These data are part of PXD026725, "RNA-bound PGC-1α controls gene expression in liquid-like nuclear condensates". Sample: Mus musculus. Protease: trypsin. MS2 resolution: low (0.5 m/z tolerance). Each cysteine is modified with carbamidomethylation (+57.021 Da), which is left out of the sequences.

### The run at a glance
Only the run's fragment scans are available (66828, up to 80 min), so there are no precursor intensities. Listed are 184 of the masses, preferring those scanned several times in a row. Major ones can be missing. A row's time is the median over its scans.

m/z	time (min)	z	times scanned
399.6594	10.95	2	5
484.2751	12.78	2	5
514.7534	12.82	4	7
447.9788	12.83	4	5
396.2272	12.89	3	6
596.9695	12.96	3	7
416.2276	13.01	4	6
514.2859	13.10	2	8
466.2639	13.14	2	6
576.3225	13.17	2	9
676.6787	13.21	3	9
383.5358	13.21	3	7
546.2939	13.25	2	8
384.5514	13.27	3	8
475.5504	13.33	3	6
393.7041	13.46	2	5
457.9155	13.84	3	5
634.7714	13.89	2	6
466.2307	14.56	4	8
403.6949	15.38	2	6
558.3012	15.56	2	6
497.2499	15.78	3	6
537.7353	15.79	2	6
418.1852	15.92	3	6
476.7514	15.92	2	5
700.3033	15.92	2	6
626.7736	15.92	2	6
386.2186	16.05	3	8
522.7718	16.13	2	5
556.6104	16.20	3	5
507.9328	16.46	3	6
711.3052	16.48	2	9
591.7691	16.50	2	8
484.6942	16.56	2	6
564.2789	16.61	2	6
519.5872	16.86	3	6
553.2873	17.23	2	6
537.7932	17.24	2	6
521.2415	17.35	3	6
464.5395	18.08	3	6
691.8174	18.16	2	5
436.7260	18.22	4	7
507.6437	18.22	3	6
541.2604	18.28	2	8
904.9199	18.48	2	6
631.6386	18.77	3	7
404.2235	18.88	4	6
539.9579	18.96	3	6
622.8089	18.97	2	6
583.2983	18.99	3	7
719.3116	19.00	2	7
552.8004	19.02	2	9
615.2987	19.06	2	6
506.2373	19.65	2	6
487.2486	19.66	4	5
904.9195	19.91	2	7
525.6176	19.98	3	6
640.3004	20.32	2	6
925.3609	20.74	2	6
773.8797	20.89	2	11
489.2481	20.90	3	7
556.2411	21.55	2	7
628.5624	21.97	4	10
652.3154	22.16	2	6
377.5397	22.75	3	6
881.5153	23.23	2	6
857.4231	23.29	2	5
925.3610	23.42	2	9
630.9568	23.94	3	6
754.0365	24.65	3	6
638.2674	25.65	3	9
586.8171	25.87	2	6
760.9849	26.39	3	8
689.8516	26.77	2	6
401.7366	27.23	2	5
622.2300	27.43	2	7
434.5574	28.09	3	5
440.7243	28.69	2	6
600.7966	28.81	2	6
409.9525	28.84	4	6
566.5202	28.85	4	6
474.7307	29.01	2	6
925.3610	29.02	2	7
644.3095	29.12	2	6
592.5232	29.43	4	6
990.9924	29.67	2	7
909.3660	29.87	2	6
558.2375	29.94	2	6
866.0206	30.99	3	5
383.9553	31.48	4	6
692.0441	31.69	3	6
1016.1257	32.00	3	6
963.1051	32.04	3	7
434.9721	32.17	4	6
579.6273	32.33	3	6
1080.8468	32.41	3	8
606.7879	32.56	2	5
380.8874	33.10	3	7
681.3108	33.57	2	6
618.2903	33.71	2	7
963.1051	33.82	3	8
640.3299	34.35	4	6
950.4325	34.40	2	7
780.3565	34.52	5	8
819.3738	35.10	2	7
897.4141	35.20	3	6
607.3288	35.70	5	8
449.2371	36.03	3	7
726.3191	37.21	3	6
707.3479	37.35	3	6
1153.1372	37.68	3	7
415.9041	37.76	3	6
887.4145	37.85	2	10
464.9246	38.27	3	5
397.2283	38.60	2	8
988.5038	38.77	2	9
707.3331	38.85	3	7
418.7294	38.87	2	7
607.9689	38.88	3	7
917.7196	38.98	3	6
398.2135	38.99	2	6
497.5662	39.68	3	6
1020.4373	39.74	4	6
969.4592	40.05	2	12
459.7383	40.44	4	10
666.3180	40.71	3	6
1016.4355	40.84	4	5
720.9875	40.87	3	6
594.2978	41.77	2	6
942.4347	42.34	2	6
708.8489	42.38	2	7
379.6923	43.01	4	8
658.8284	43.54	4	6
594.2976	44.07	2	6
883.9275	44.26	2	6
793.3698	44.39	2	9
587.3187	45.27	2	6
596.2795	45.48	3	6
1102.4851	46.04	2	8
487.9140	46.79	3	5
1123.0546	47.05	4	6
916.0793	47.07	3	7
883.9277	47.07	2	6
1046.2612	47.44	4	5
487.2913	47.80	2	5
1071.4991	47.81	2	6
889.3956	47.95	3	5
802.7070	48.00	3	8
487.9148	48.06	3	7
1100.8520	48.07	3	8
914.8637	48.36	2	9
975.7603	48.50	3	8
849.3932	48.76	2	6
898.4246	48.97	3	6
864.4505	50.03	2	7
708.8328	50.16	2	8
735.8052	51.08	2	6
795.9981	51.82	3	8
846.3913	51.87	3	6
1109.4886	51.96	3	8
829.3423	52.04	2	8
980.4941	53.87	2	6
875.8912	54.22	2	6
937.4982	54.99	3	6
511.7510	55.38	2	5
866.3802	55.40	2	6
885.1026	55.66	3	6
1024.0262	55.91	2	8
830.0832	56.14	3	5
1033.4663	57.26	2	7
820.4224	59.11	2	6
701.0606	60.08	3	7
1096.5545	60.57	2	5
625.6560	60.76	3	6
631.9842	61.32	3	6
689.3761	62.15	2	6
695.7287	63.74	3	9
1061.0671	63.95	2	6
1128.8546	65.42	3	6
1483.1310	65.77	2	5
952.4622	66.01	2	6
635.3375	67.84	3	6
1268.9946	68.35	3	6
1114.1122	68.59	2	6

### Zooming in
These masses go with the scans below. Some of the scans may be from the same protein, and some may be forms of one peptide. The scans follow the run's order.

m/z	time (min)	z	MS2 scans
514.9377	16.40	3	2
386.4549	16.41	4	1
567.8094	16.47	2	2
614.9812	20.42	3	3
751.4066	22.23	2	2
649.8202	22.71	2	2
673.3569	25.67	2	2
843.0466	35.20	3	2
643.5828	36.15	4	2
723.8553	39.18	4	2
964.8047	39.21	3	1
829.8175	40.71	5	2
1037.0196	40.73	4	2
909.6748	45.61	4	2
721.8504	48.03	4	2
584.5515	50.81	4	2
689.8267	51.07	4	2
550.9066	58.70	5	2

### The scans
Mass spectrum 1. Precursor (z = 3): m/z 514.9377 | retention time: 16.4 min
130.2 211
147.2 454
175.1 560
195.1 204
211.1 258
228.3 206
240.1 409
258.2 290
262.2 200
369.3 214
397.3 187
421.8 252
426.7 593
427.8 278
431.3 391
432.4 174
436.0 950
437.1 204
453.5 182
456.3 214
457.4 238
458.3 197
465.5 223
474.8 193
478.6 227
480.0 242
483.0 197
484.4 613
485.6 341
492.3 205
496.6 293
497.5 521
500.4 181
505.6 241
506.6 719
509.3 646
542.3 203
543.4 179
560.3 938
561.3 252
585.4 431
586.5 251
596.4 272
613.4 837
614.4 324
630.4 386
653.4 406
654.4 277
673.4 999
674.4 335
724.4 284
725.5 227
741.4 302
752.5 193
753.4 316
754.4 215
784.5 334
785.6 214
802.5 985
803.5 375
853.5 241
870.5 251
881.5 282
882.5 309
Marked peaks: 175.1 y1; 431.3 y3; 560.3 y4; 673.4 y5; 802.5 y6; 228.3 b2; 484.4 b4; 613.4 b5; 741.4 b6; 870.5 b7; 436.0 b7 2+; 492.3 b8 2+; 542.3 y4-H2O; 509.3 parent-H2O 3+; 561.3 y4 13C; 614.4 b5 13C; 674.4 y5 13C; 803.5 y6 13C
Best hit: ARQQEKELEQQR
Match probability: 99%
Lower-ranked matches: none found
Protein: Protein PRRC2C (Prrc2c, Q3TLH4)

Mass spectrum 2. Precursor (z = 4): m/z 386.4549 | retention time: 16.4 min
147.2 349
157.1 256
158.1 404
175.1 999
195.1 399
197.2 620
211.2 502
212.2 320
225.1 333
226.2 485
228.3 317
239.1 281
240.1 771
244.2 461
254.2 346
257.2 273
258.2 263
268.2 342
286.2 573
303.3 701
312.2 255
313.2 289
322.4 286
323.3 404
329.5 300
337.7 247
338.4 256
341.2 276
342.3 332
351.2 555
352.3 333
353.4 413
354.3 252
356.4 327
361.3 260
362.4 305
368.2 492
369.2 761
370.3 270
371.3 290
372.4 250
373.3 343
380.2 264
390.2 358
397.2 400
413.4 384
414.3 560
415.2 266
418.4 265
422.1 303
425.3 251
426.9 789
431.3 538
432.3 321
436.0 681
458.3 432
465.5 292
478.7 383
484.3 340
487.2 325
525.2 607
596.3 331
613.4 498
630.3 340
The same neutral mass as scan 1, in a different charge state and at about the same time. Shared peaks include that scan's b2, b4, b5, b7 2+, y1 and y3.
Marked peaks: 175.1 y1; 303.3 y2; 431.3 y3; 228.3 b2; 356.4 b3; 484.3 b4; 613.4 b5; 371.3 b6 2+; 436.0 b7 2+
Best hit: ARQQEKELEQQR
Match probability: 99%
Lower-ranked matches: none found
Protein: Protein PRRC2C (Prrc2c, Q3TLH4)

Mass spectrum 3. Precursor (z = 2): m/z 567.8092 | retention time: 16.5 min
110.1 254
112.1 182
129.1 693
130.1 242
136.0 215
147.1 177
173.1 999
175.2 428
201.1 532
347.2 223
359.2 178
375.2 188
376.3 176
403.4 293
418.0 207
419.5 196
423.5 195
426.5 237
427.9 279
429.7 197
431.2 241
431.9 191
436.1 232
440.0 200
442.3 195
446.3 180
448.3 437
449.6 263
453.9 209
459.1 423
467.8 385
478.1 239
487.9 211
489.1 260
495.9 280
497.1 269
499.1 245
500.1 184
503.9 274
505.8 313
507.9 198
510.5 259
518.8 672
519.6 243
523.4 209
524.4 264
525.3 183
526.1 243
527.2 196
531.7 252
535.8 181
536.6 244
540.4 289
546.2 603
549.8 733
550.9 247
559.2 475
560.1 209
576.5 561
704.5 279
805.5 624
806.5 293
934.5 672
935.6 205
Marked peaks: 175.2 y1; 347.2 y3; 448.3 y4; 576.5 y5; 704.5 y6; 805.5 y7; 403.4 y7 2+; 934.5 y8; 467.8 y8 2+; 524.4 y9 2+; 201.1 b2; 431.2 b4; 173.1 a2; 806.5 y7 13C; 935.6 y8 13C
Best hit: SLETQKTTAR
Match probability: 99%
Lower-ranked matches: none found
Protein: a variant or close relative of Protein PRRC2C (Prrc2c, Q3TLH4)

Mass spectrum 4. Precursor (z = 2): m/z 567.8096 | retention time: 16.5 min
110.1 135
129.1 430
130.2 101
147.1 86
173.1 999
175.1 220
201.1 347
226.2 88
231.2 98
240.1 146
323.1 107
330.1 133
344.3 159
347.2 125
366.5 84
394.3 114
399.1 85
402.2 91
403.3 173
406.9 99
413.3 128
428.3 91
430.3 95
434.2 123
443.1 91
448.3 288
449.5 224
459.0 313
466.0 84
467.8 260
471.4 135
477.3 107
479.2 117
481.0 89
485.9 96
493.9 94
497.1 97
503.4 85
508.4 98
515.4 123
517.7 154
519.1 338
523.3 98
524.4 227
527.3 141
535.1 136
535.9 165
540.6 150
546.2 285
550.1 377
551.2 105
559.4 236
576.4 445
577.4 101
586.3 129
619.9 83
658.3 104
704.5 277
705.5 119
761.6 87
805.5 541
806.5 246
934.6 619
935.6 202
The same precursor as scan 3 and at about the same time. The peaks in common include that scan's y1, y3, y4, y5, y6, y7, y8 and y9 2+.
Marked peaks: 175.1 y1; 347.2 y3; 448.3 y4; 576.4 y5; 704.5 y6; 805.5 y7; 934.6 y8; 524.4 y9 2+; 201.1 b2; 430.3 y4-H2O; 413.3 b4-H2O; 173.1 a2; 403.3 y7 2+ or a4; 577.4 y5 13C; 705.5 y6 13C; 806.5 y7 13C; 935.6 y8 13C
Best hit: SLETQKTTAR
Match probability: 99%
Lower-ranked matches: none found
Protein: a variant or close relative of Protein PRRC2C (Prrc2c, Q3TLH4)

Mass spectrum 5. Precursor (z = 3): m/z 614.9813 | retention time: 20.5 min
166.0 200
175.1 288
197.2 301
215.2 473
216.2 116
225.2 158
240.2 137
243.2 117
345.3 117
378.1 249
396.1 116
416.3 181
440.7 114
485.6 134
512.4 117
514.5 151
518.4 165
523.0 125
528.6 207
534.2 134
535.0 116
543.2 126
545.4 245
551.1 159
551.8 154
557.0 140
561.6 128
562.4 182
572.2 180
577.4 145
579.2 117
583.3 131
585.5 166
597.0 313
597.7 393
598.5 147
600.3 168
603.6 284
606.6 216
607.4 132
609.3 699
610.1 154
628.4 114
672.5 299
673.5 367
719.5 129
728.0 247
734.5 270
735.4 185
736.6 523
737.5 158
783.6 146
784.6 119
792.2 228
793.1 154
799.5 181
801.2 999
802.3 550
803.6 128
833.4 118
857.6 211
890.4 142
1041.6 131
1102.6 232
Marked peaks: 175.1 y1; 416.3 y3; 545.4 y4; 673.5 y5; 672.5 y10 2+; 736.6 y11 2+; 801.2 y12 2+; 857.6 y13 2+; 572.2 y13 3+; 243.2 b2; 628.4 b5; 1041.6 b8; 225.2 b2-H2O; 512.4 b8-H2O 2+; 215.2 a2; 609.3 parent-H2O 3+
Best hit: ELEQQREKEQELQR
Match probability: 99%
Lower-ranked matches: none found
Protein: Protein PRRC2C (Prrc2c, Q3TLH4)

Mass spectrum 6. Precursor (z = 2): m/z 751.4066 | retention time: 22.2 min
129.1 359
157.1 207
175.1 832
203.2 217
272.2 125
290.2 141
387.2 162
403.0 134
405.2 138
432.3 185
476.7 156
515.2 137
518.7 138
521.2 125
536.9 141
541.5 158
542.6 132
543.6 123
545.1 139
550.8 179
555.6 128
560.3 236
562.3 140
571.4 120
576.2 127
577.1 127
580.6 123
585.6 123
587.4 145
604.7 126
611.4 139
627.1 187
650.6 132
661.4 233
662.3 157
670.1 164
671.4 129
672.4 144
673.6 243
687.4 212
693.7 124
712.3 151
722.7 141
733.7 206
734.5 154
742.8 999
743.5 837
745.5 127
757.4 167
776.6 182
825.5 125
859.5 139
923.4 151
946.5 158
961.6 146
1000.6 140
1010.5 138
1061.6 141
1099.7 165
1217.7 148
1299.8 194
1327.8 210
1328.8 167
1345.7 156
Marked peaks: 175.1 y1; 745.5 y7; 961.6 y9; 1217.7 y11; 1345.7 y12; 673.6 y12 2+; 757.4 b6; 1099.7 b10; 1327.8 b12; 157.1 y1-H2O; 611.4 b5-NH3; 1010.5 b9-H2O; 129.1 a1; 742.8 parent-H2O 2+; 1328.8 b12 13C
Best hit: RKQQSEISAAVER
Match probability: 99%
Lower-ranked matches: none found
Protein: Protein PRRC2C (Prrc2c, Q3TLH4)

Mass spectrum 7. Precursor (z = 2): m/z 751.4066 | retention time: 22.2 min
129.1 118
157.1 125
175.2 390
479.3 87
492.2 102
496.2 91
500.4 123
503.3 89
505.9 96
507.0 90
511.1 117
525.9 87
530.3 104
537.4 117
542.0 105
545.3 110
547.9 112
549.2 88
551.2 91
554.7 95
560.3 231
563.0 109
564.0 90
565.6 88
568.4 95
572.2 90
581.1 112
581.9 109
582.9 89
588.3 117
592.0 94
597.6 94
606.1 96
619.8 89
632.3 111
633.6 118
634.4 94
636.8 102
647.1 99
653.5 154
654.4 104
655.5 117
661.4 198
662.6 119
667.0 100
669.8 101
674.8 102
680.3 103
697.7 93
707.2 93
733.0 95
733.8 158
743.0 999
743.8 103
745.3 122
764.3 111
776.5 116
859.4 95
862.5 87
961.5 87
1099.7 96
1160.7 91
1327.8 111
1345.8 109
The same precursor as scan 6 and at about the same time. The peaks in common include that scan's b10, b12, y1, y7, y9 and y12.
Marked peaks: 175.2 y1; 545.3 y5; 632.3 y6; 745.3 y7; 961.5 y9; 1345.8 y12; 1099.7 b10; 1327.8 b12; 157.1 y1-H2O; 129.1 a1
Best hit: RKQQSEISAAVER
Match probability: 99%
Lower-ranked matches: none found
Protein: Protein PRRC2C (Prrc2c, Q3TLH4)

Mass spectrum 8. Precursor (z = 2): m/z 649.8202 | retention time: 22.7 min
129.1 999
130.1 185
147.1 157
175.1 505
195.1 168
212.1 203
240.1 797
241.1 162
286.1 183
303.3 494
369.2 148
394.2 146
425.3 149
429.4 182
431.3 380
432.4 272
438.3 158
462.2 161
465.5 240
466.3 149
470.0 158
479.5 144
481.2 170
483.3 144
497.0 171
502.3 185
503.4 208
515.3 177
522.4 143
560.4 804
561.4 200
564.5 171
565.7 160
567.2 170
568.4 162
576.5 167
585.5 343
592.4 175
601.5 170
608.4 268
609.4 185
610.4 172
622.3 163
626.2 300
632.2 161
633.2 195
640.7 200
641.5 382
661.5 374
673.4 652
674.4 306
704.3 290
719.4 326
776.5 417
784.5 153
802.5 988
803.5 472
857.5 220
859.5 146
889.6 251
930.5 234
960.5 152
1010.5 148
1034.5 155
Compared with scan 2, the neutral mass is about 244.16 Da lighter. The peaks in common include that scan's y1, y2 and y3. Moved by the same mass: that scan's b4 to 240.1 (b2 here), b5 to 369.2 (b3 here).
Marked peaks: 175.1 y1; 303.3 y2; 431.3 y3; 560.4 y4; 673.4 y5; 802.5 y6; 930.5 y7; 240.1 b2; 369.2 b3; 626.2 b5; 784.5 y6-H2O; 608.4 b5-H2O; 212.1 a2; 561.4 y4 13C; 674.4 y5 13C; 803.5 y6 13C
Best hit: [Gln->pyro-Glu]-QQEKELEQQR
Match probability: 99%
Lower-ranked matches: none found
Protein: Protein PRRC2C (Prrc2c, Q3TLH4)

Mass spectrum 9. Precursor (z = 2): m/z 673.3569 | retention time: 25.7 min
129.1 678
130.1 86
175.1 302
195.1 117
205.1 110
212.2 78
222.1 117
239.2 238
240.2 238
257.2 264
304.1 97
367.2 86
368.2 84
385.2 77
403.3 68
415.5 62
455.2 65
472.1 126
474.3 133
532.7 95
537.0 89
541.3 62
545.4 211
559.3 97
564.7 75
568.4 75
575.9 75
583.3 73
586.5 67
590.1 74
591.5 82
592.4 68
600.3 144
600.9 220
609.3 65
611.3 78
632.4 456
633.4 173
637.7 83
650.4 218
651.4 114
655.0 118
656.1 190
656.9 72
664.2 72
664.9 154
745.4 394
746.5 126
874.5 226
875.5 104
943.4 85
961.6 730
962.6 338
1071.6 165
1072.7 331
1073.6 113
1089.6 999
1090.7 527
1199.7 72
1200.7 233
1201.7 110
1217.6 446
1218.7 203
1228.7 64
Against scan 6, this peptide measures about 156.10 Da lighter. Shared peaks include that scan's y1, y7, y9 and y11. Moved by the same mass: scan 6's b10 to 943.4 (b9 here).
Marked peaks: 175.1 y1; 304.1 y2; 403.3 y3; 474.3 y4; 545.4 y5; 632.4 y6; 745.4 y7; 874.5 y8; 961.6 y9; 1089.6 y10; 1217.6 y11; 609.3 y11 2+; 257.2 b2; 943.4 b9; 586.5 b11 2+; 1071.6 y10-H2O; 1199.7 y11-H2O; 1200.7 y11-NH3; 600.3 y11-H2O 2+; 239.2 b2-H2O; 240.2 b2-NH3; 367.2 b3-H2O; 455.2 b4-NH3; 583.3 b5-H2O; 633.4 y6 13C; 746.5 y7 13C; 875.5 y8 13C; 962.6 y9 13C; 1090.7 y10 13C; 1201.7 y11-NH3 13C; 1218.7 y11 13C
Best hit: KQQSEISAAVER
Match probability: 99%
Lower-ranked matches: none found
Protein: Protein PRRC2C (Prrc2c, Q3TLH4)

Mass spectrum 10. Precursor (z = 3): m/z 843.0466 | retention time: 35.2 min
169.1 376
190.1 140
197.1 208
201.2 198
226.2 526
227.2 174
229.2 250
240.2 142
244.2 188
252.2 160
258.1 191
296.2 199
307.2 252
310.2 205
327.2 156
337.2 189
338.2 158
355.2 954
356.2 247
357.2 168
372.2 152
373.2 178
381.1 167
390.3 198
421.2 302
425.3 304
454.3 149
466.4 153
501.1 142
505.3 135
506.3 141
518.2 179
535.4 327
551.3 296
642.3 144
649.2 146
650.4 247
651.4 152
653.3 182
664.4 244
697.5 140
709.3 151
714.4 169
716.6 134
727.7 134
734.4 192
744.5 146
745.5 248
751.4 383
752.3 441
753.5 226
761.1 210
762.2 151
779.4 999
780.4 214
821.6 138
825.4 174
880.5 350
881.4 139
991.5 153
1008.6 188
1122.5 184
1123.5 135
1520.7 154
Marked peaks: 307.2 y2; 421.2 y3; 535.4 y4; 664.4 y5; 751.4 y6; 880.5 y7; 1008.6 y8; 1122.5 y9; 1520.7 y13; 761.1 y13 2+; 825.4 y14 2+; 229.2 b2; 454.3 b4; 779.4 b7; 518.2 y4-NH3; 201.2 a2; 780.4 b7 13C; 881.4 y7 13C; 1123.5 y9 13C
Best hit: VEPQEPVVEPATENQESENNCK
Match probability: 99%
Lower-ranked matches: none found
Protein: Protein PRRC2C (Prrc2c, Q3TLH4)

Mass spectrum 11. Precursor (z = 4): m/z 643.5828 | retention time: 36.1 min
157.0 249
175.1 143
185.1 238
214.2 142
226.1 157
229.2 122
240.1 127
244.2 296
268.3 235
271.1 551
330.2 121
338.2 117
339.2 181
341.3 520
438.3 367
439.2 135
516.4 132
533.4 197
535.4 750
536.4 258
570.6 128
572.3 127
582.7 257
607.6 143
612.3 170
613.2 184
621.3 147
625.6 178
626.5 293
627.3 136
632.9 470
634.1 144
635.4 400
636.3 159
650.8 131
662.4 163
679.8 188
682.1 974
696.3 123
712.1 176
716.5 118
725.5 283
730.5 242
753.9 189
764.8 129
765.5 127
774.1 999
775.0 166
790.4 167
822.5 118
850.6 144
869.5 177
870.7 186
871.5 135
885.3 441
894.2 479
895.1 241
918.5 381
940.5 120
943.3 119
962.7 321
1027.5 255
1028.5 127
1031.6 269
Marked peaks: 244.2 y2; 341.3 y3; 438.3 y4; 535.4 y5; 268.3 y5 2+; 635.4 y12 2+; 943.3 y17 2+; 185.1 b2; 533.4 b5; 850.6 b16 2+; 894.2 b17 2+; 962.7 b18 2+; 226.1 y2-H2O; 330.2 b3-H2O; 572.3 b6-H2O; 1027.5 b10-H2O; 157.0 a2; 439.2 y4 13C; 536.4 y5 13C; 1028.5 b10-H2O 13C
Best hit: SPYGKGPPFNQERGPSSHLPPPPK
Match probability: 90%
Lower-ranked matches: none found
Protein: Protein PRRC2C (Prrc2c, Q3TLH4)

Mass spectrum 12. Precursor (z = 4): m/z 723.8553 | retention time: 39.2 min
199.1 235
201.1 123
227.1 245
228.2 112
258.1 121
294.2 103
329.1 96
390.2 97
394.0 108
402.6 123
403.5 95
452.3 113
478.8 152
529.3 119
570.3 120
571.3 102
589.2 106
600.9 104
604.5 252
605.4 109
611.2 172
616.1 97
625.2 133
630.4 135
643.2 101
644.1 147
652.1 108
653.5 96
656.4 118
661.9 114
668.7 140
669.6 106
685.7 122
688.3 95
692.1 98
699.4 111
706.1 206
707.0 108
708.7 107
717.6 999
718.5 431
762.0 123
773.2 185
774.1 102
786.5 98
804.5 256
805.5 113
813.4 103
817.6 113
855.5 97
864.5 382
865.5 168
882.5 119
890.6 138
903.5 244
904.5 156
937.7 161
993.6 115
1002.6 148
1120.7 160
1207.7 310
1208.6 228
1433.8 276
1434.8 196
Marked peaks: 294.2 y2; 864.5 y7; 1120.7 y10; 1207.7 y11; 604.5 y11 2+; 1433.8 y13; 717.6 y13 2+; 817.6 y15 2+; 804.5 b7; 903.5 b8; 452.3 b8 2+; 1002.6 b9; 630.4 b11 2+; 199.1 b2-H2O; 786.5 b7-H2O; 805.5 b7 13C; 865.5 y7 13C; 904.5 b8 13C; 1208.6 y11 13C; 1434.8 y13 13C
Best hit: SEKETTQVVQEAEPESGAQPRPGYFK
Match probability: 99%
Lower-ranked matches: none found
Protein: Protein PRRC2C (Prrc2c, Q3TLH4)

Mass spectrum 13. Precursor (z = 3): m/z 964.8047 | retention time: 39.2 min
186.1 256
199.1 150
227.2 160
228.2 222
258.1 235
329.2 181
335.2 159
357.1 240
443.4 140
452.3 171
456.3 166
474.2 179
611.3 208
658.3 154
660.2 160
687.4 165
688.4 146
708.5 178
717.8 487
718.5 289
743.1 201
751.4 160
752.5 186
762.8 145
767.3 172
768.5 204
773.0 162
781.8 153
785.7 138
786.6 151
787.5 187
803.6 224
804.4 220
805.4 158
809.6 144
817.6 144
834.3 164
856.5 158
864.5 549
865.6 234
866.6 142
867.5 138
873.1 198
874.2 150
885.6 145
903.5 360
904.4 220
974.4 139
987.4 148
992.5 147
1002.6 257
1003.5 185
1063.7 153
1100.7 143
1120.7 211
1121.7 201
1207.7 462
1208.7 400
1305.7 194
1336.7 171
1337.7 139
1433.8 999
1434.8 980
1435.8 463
The same neutral mass as scan 12, at another charge and at about the same time. The peaks in common include that scan's b8 2+, b9, y7, y10, y11, y13, y13 2+ and y15 2+.
Marked peaks: 611.3 y5; 864.5 y7; 992.5 y8; 1120.7 y10; 1207.7 y11; 1336.7 y12; 1433.8 y13; 717.8 y13 2+; 817.6 y15 2+; 474.2 b4; 903.5 b8; 452.3 b8 2+; 1002.6 b9; 708.5 y13-H2O 2+; 199.1 b2-H2O; 456.3 b4-H2O; 1063.7 y9 or b20 2+; 865.6 y7 13C; 904.4 b8 13C; 1003.5 b9 13C; 1208.7 y11 13C; 1337.7 y12 13C; 1434.8 y13 13C
Best hit: SEKETTQVVQEAEPESGAQPRPGYFK
Match probability: 99%
Lower-ranked matches: none found
Protein: Protein PRRC2C (Prrc2c, Q3TLH4)

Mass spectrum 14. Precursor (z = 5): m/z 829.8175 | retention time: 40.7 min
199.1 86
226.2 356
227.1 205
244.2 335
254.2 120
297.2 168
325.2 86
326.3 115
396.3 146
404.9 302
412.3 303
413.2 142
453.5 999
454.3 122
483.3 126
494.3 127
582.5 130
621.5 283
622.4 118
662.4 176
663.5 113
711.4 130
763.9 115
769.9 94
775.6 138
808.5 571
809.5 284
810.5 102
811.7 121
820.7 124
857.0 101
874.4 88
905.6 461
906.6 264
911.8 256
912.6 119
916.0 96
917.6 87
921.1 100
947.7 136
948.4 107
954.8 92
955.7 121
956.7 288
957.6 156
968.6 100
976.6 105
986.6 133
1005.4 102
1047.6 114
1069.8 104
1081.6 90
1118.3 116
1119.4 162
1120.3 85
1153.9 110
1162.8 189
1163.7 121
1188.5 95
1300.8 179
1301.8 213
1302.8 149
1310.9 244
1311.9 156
Marked peaks: 244.2 y2; 412.3 y4; 483.3 y5; 582.5 y6; 711.4 y7; 808.5 y8; 404.9 y8 2+; 905.6 y9; 453.5 y9 2+; 976.6 y10; 1047.6 y11; 1300.8 y14; 911.8 y19 2+; 1188.5 b11; 857.0 b15 2+; 921.1 b16 2+; 956.7 b17 2+; 1119.4 b20 2+; 1162.8 b21 2+; 1310.9 b24 2+; 226.2 y2-H2O; 297.2 y3-H2O; 809.5 y8 13C; 906.6 y9 13C
Best hit: DGTGWASKQEQHEEEKAPEVSPAQPKPGVAAPPEVAPAPK
Match probability: 99%
Lower-ranked matches: none found
Protein: Protein PRRC2C (Prrc2c, Q3TLH4)

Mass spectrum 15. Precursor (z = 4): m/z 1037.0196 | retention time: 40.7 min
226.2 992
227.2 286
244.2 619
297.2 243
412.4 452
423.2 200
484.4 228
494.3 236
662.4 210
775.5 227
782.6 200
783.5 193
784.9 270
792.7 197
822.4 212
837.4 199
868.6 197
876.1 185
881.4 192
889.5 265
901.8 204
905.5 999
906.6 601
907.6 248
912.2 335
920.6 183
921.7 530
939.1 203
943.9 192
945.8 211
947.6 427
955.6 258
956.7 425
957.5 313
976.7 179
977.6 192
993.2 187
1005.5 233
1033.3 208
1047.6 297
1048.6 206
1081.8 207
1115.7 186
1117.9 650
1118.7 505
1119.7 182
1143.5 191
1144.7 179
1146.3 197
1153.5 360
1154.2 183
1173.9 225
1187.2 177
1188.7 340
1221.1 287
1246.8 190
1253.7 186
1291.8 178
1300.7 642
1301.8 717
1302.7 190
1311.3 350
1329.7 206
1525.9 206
The same neutral mass as scan 14, at another charge and at about the same time. The peaks in common include that scan's b17 2+, y2, y4, y9, y10, y11 and y14.
Marked peaks: 244.2 y2; 412.4 y4; 905.5 y9; 976.7 y10; 1047.6 y11; 1300.7 y14; 1525.9 y16; 1117.9 y23 2+; 1153.5 y24 2+; 792.7 b14 2+; 956.7 b17 2+; 1246.8 b23 2+; 226.2 y2-H2O; 297.2 y3-H2O; 1188.7 b11 or b34 3+; 1301.8 b24-H2O 2+ or b38 3+; 906.6 y9 13C; 1048.6 y11 13C
Best hit: DGTGWASKQEQHEEEKAPEVSPAQPKPGVAAPPEVAPAPK
Match probability: 90%
Lower-ranked matches: none found
Protein: Protein PRRC2C (Prrc2c, Q3TLH4)

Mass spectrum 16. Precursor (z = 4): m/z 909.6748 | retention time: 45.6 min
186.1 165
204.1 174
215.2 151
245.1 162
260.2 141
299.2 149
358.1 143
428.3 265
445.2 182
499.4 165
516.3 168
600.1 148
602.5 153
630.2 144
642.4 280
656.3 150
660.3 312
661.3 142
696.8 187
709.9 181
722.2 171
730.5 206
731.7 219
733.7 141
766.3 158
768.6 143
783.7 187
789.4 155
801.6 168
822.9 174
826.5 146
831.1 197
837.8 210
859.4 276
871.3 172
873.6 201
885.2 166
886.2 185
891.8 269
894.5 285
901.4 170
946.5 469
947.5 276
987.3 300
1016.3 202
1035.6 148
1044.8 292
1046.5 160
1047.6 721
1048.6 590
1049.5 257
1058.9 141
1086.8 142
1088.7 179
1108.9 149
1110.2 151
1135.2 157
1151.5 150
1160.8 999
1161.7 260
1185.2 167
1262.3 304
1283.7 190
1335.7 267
Marked peaks: 260.2 y2; 602.5 y5; 730.5 y6; 859.4 y7; 946.5 y8; 1047.6 y9; 1160.8 y10; 358.1 b4; 445.2 b5; 516.3 b6; 660.3 b8; 1046.5 b12; 709.9 b15 2+; 837.8 b17 2+; 894.5 b18 2+; 987.3 b20 2+; 1108.9 b22 2+; 642.4 b8-H2O; 1035.6 b21-H2O 2+; 826.5 b10-H2O or b25 3+; 661.3 b8 13C; 947.5 y8 13C; 1048.6 y9 13C; 1161.7 y10 13C
Best hit: DGGKSAGSPSSDQDEKQLGQDESTAITSEQNDILK
Match probability: 99%
Lower-ranked matches: none found
Protein: Protein PRRC2C (Prrc2c, Q3TLH4)

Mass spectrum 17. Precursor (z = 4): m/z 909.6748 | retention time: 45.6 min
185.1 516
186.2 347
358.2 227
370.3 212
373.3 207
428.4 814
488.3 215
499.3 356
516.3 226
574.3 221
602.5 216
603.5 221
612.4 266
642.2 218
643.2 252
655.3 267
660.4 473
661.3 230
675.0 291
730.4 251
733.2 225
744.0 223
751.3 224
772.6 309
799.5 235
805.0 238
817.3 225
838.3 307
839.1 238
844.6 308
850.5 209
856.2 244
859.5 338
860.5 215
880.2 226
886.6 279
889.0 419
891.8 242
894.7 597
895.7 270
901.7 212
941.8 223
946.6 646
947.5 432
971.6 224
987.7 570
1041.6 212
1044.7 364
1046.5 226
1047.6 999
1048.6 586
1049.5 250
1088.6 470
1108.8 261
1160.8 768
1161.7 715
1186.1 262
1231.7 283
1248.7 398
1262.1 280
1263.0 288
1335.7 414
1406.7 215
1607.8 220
The same precursor as scan 16 and at about the same time. Shared peaks include scan 16's b17 2+, b18 2+, y5, y6, y7, y8, y9 and y10.
Marked peaks: 373.3 y3; 602.5 y5; 730.4 y6; 859.5 y7; 946.6 y8; 1047.6 y9; 1160.8 y10; 358.2 b4; 516.3 b6; 660.4 b8; 844.6 b10; 1046.5 b12; 838.3 b17 2+; 894.7 b18 2+; 1044.7 b21 2+; 1088.6 b32 3+; 499.3 b6-NH3; 488.3 y4 or a6; 1231.7 y11 or y22 2+; 661.3 b8 13C; 860.5 y7 13C; 947.5 y8 13C; 1048.6 y9 13C
Best hit: DGGKSAGSPSSDQDEKQLGQDESTAITSEQNDILK
Match probability: 99%
Lower-ranked matches: none found
Protein: Protein PRRC2C (Prrc2c, Q3TLH4)

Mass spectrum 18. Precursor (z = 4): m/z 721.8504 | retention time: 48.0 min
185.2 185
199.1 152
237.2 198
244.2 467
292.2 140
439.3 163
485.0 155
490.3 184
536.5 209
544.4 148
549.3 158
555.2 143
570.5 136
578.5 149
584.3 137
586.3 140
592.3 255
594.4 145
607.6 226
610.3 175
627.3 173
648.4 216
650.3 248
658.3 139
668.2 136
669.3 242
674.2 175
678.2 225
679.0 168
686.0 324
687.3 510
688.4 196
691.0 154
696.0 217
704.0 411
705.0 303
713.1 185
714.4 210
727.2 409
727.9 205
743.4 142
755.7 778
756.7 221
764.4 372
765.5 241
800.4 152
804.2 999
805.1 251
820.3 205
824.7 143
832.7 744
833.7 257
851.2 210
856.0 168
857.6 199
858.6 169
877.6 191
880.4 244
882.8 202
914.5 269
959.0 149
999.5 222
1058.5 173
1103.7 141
Marked peaks: 592.3 y4; 999.5 y8; 578.5 y9 2+; 727.2 y12 2+; 755.7 y13 2+; 804.2 y14 2+; 536.5 y14 3+; 832.7 y15 2+; 586.3 b5; 1058.5 b9
Best hit: KEKEANDENYGPGPSLRPPNVACWR
Match probability: 99%
Lower-ranked matches: none found
Protein: Protein PRRC2C (Prrc2c, Q3TLH4)

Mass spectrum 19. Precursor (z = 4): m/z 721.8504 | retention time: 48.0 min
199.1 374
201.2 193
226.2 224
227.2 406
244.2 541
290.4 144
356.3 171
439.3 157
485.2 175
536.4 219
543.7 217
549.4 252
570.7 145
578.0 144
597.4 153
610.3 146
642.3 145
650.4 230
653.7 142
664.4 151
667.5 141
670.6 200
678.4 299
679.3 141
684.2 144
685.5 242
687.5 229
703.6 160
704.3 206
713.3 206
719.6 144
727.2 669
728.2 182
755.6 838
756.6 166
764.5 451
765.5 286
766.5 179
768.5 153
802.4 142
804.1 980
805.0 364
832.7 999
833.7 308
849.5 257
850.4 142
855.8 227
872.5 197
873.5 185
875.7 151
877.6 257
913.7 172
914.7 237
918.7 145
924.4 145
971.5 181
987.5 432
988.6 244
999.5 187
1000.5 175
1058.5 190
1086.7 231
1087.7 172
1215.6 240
Same precursor as scan 18 and at about the same time. Recurring here: that scan's b9, y8, y12 2+, y13 2+, y14 2+, y14 3+ and y15 2+.
Marked peaks: 999.5 y8; 678.4 y11 2+; 727.2 y12 2+; 485.2 y12 3+; 755.6 y13 2+; 804.1 y14 2+; 536.4 y14 3+; 832.7 y15 2+; 1058.5 b9
Best hit: KEKEANDENYGPGPSLRPPNVACWR
Match probability: 90%
Lower-ranked matches: none found
Protein: Protein PRRC2C (Prrc2c, Q3TLH4)

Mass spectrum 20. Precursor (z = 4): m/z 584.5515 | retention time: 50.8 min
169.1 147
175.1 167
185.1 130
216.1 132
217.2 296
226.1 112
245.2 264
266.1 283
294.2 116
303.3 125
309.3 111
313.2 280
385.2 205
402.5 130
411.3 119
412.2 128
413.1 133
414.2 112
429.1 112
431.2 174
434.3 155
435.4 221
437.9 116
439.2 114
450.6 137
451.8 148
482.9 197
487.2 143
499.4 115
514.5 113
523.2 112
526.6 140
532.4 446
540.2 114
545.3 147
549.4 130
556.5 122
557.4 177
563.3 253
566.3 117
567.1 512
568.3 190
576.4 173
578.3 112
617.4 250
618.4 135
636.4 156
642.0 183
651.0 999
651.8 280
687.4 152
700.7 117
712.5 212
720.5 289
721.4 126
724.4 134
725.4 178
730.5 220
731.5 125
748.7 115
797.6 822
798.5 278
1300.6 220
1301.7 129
Marked peaks: 175.1 y1; 303.3 y2; 431.2 y3; 617.4 y4; 309.3 y4 2+; 730.5 y5; 1300.6 y10; 651.0 y10 2+; 700.7 y11 2+; 797.6 y13 2+; 532.4 y13 3+; 567.1 b11 2+; 712.5 y5-H2O; 169.1 b2-NH3; 266.1 b3-NH3; 412.2 b4-H2O; 724.4 b7-H2O; 725.4 b7-NH3; 413.1 b4-NH3 or y3-H2O; 618.4 y4 13C; 731.5 y5 13C; 1301.7 y10 13C
Best hit: QGPFPSKPPVPDNDEIWKQR
Match probability: 99%
Lower-ranked matches: none found
Protein: Protein PRRC2C (Prrc2c, Q3TLH4)

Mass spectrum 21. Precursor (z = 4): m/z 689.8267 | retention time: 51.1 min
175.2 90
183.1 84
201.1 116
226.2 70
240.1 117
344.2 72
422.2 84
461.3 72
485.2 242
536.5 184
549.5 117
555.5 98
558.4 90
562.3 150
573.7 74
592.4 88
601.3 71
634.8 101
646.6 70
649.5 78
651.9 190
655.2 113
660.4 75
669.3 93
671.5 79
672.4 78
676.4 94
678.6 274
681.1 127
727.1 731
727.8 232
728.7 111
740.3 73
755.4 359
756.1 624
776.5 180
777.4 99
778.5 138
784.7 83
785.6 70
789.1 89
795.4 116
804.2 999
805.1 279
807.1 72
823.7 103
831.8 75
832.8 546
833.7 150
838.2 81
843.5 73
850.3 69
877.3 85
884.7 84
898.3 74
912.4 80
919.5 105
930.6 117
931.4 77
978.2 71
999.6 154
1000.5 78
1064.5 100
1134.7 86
Against scan 18, the neutral mass is about 128.09 Da lighter. The peaks in common include that scan's y4, y8, y12 2+, y13 2+, y14 2+, y14 3+ and y15 2+. Shifted by that mass: that scan's b9 to 930.6 (b8 here).
Marked peaks: 175.2 y1; 592.4 y4; 999.6 y8; 678.6 y11 2+; 727.1 y12 2+; 485.2 y12 3+; 755.4 y13 2+; 804.2 y14 2+; 536.5 y14 3+; 832.8 y15 2+; 930.6 b8; 823.7 y15-H2O 2+; 240.1 b2-H2O; 669.3 b6-H2O; 912.4 b8-H2O; 931.4 b8 13C; 1000.5 y8 13C
Best hit: EKEANDENYGPGPSLRPPNVACWR
Match probability: 99%
Lower-ranked matches: none found
Protein: Protein PRRC2C (Prrc2c, Q3TLH4)

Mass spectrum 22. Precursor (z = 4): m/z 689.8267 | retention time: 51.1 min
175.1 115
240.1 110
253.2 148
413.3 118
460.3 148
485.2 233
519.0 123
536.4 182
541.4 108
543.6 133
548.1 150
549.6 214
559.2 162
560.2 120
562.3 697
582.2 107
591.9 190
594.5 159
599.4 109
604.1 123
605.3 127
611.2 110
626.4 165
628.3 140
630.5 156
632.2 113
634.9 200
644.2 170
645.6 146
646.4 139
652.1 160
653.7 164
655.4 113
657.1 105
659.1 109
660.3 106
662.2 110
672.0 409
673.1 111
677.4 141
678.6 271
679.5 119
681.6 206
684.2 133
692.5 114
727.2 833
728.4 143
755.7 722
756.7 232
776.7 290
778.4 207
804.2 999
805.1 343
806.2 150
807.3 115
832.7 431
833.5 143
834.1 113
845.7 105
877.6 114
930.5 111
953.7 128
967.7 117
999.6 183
The same precursor as scan 21 and at about the same time. The peaks in common include that scan's y1, y4, y12 2+, y13 2+, y14 2+ and y15 2+.
Marked peaks: 175.1 y1; 591.9 y4; 727.2 y12 2+; 755.7 y13 2+; 804.2 y14 2+; 832.7 y15 2+
Best hit: EKEANDENYGPGPSLRPPNVACWR
Match probability: 99%
Lower-ranked matches: none found
Protein: Protein PRRC2C (Prrc2c, Q3TLH4)

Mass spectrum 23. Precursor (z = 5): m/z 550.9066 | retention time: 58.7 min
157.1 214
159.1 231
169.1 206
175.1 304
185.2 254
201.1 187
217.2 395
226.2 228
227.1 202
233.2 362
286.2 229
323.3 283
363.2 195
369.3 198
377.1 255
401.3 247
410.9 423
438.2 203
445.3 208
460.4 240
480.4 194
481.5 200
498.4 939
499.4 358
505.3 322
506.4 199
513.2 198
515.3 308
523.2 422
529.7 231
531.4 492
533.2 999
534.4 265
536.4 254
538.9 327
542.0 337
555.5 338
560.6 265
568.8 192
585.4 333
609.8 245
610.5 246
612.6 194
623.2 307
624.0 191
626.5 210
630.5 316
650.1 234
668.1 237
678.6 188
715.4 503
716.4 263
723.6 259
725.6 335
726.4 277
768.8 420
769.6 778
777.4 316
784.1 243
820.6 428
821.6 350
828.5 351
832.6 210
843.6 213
Marked peaks: 175.1 y1; 401.3 y3; 498.4 y4; 626.5 y5; 723.6 y6; 820.6 y7; 678.6 y12 2+; 157.1 y1-H2O; 480.4 y4-H2O; 217.2 a2; 499.4 y4 13C
Best hit: MISGRPAM[Oxidation]DIPPIHPGMIPPKPLIR
Match probability: 55%
Lower-ranked matches: M[Oxidation]ISGRPAMDIPPIHPGMIPPKPLIR [25%]; MISGRPAMDIPPIHPGM[Oxidation]IPPKPLIR [10%]
The peaks do not settle the modification site.
Protein: Protein PRRC2C (Prrc2c, Q3TLH4)

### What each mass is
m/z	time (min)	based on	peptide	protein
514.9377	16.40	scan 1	ARQQEKELEQQR	Prrc2c
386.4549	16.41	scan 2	ARQQEKELEQQR	Prrc2c
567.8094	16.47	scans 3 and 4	SLETQKTTAR	a variant or close relative of Prrc2c
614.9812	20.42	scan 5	ELEQQREKEQELQR	Prrc2c
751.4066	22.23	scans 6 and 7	RKQQSEISAAVER	Prrc2c
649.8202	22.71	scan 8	[Gln->pyro-Glu]-QQEKELEQQR	Prrc2c
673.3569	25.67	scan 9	KQQSEISAAVER	Prrc2c
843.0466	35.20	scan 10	VEPQEPVVEPATENQESENNCK	Prrc2c
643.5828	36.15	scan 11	SPYGKGPPFNQERGPSSHLPPPPK	Prrc2c
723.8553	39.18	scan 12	SEKETTQVVQEAEPESGAQPRPGYFK	Prrc2c
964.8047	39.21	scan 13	SEKETTQVVQEAEPESGAQPRPGYFK	Prrc2c
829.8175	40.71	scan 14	DGTGWASKQEQHEEEKAPEVSPAQPKPGVAAPPEVAPAPK	Prrc2c
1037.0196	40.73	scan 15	DGTGWASKQEQHEEEKAPEVSPAQPKPGVAAPPEVAPAPK	Prrc2c
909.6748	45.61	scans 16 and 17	DGGKSAGSPSSDQDEKQLGQDESTAITSEQNDILK	Prrc2c
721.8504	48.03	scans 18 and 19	KEKEANDENYGPGPSLRPPNVACWR	Prrc2c
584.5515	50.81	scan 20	QGPFPSKPPVPDNDEIWKQR	Prrc2c
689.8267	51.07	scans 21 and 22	EKEANDENYGPGPSLRPPNVACWR	Prrc2c
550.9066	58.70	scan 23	MISGRPAM[Oxidation]DIPPIHPGMIPPKPLIR (site uncertain)	Prrc2c

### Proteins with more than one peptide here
- Scans 1, 2, 3, 4, 5, 6, 7, 8, 9, 10, 11, 12, 13, 14, 15, 16, 17, 18, 19, 20, 21, 22 and 23: 15 peptides of Protein PRRC2C (Prrc2c, Q3TLH4) or of its close relatives.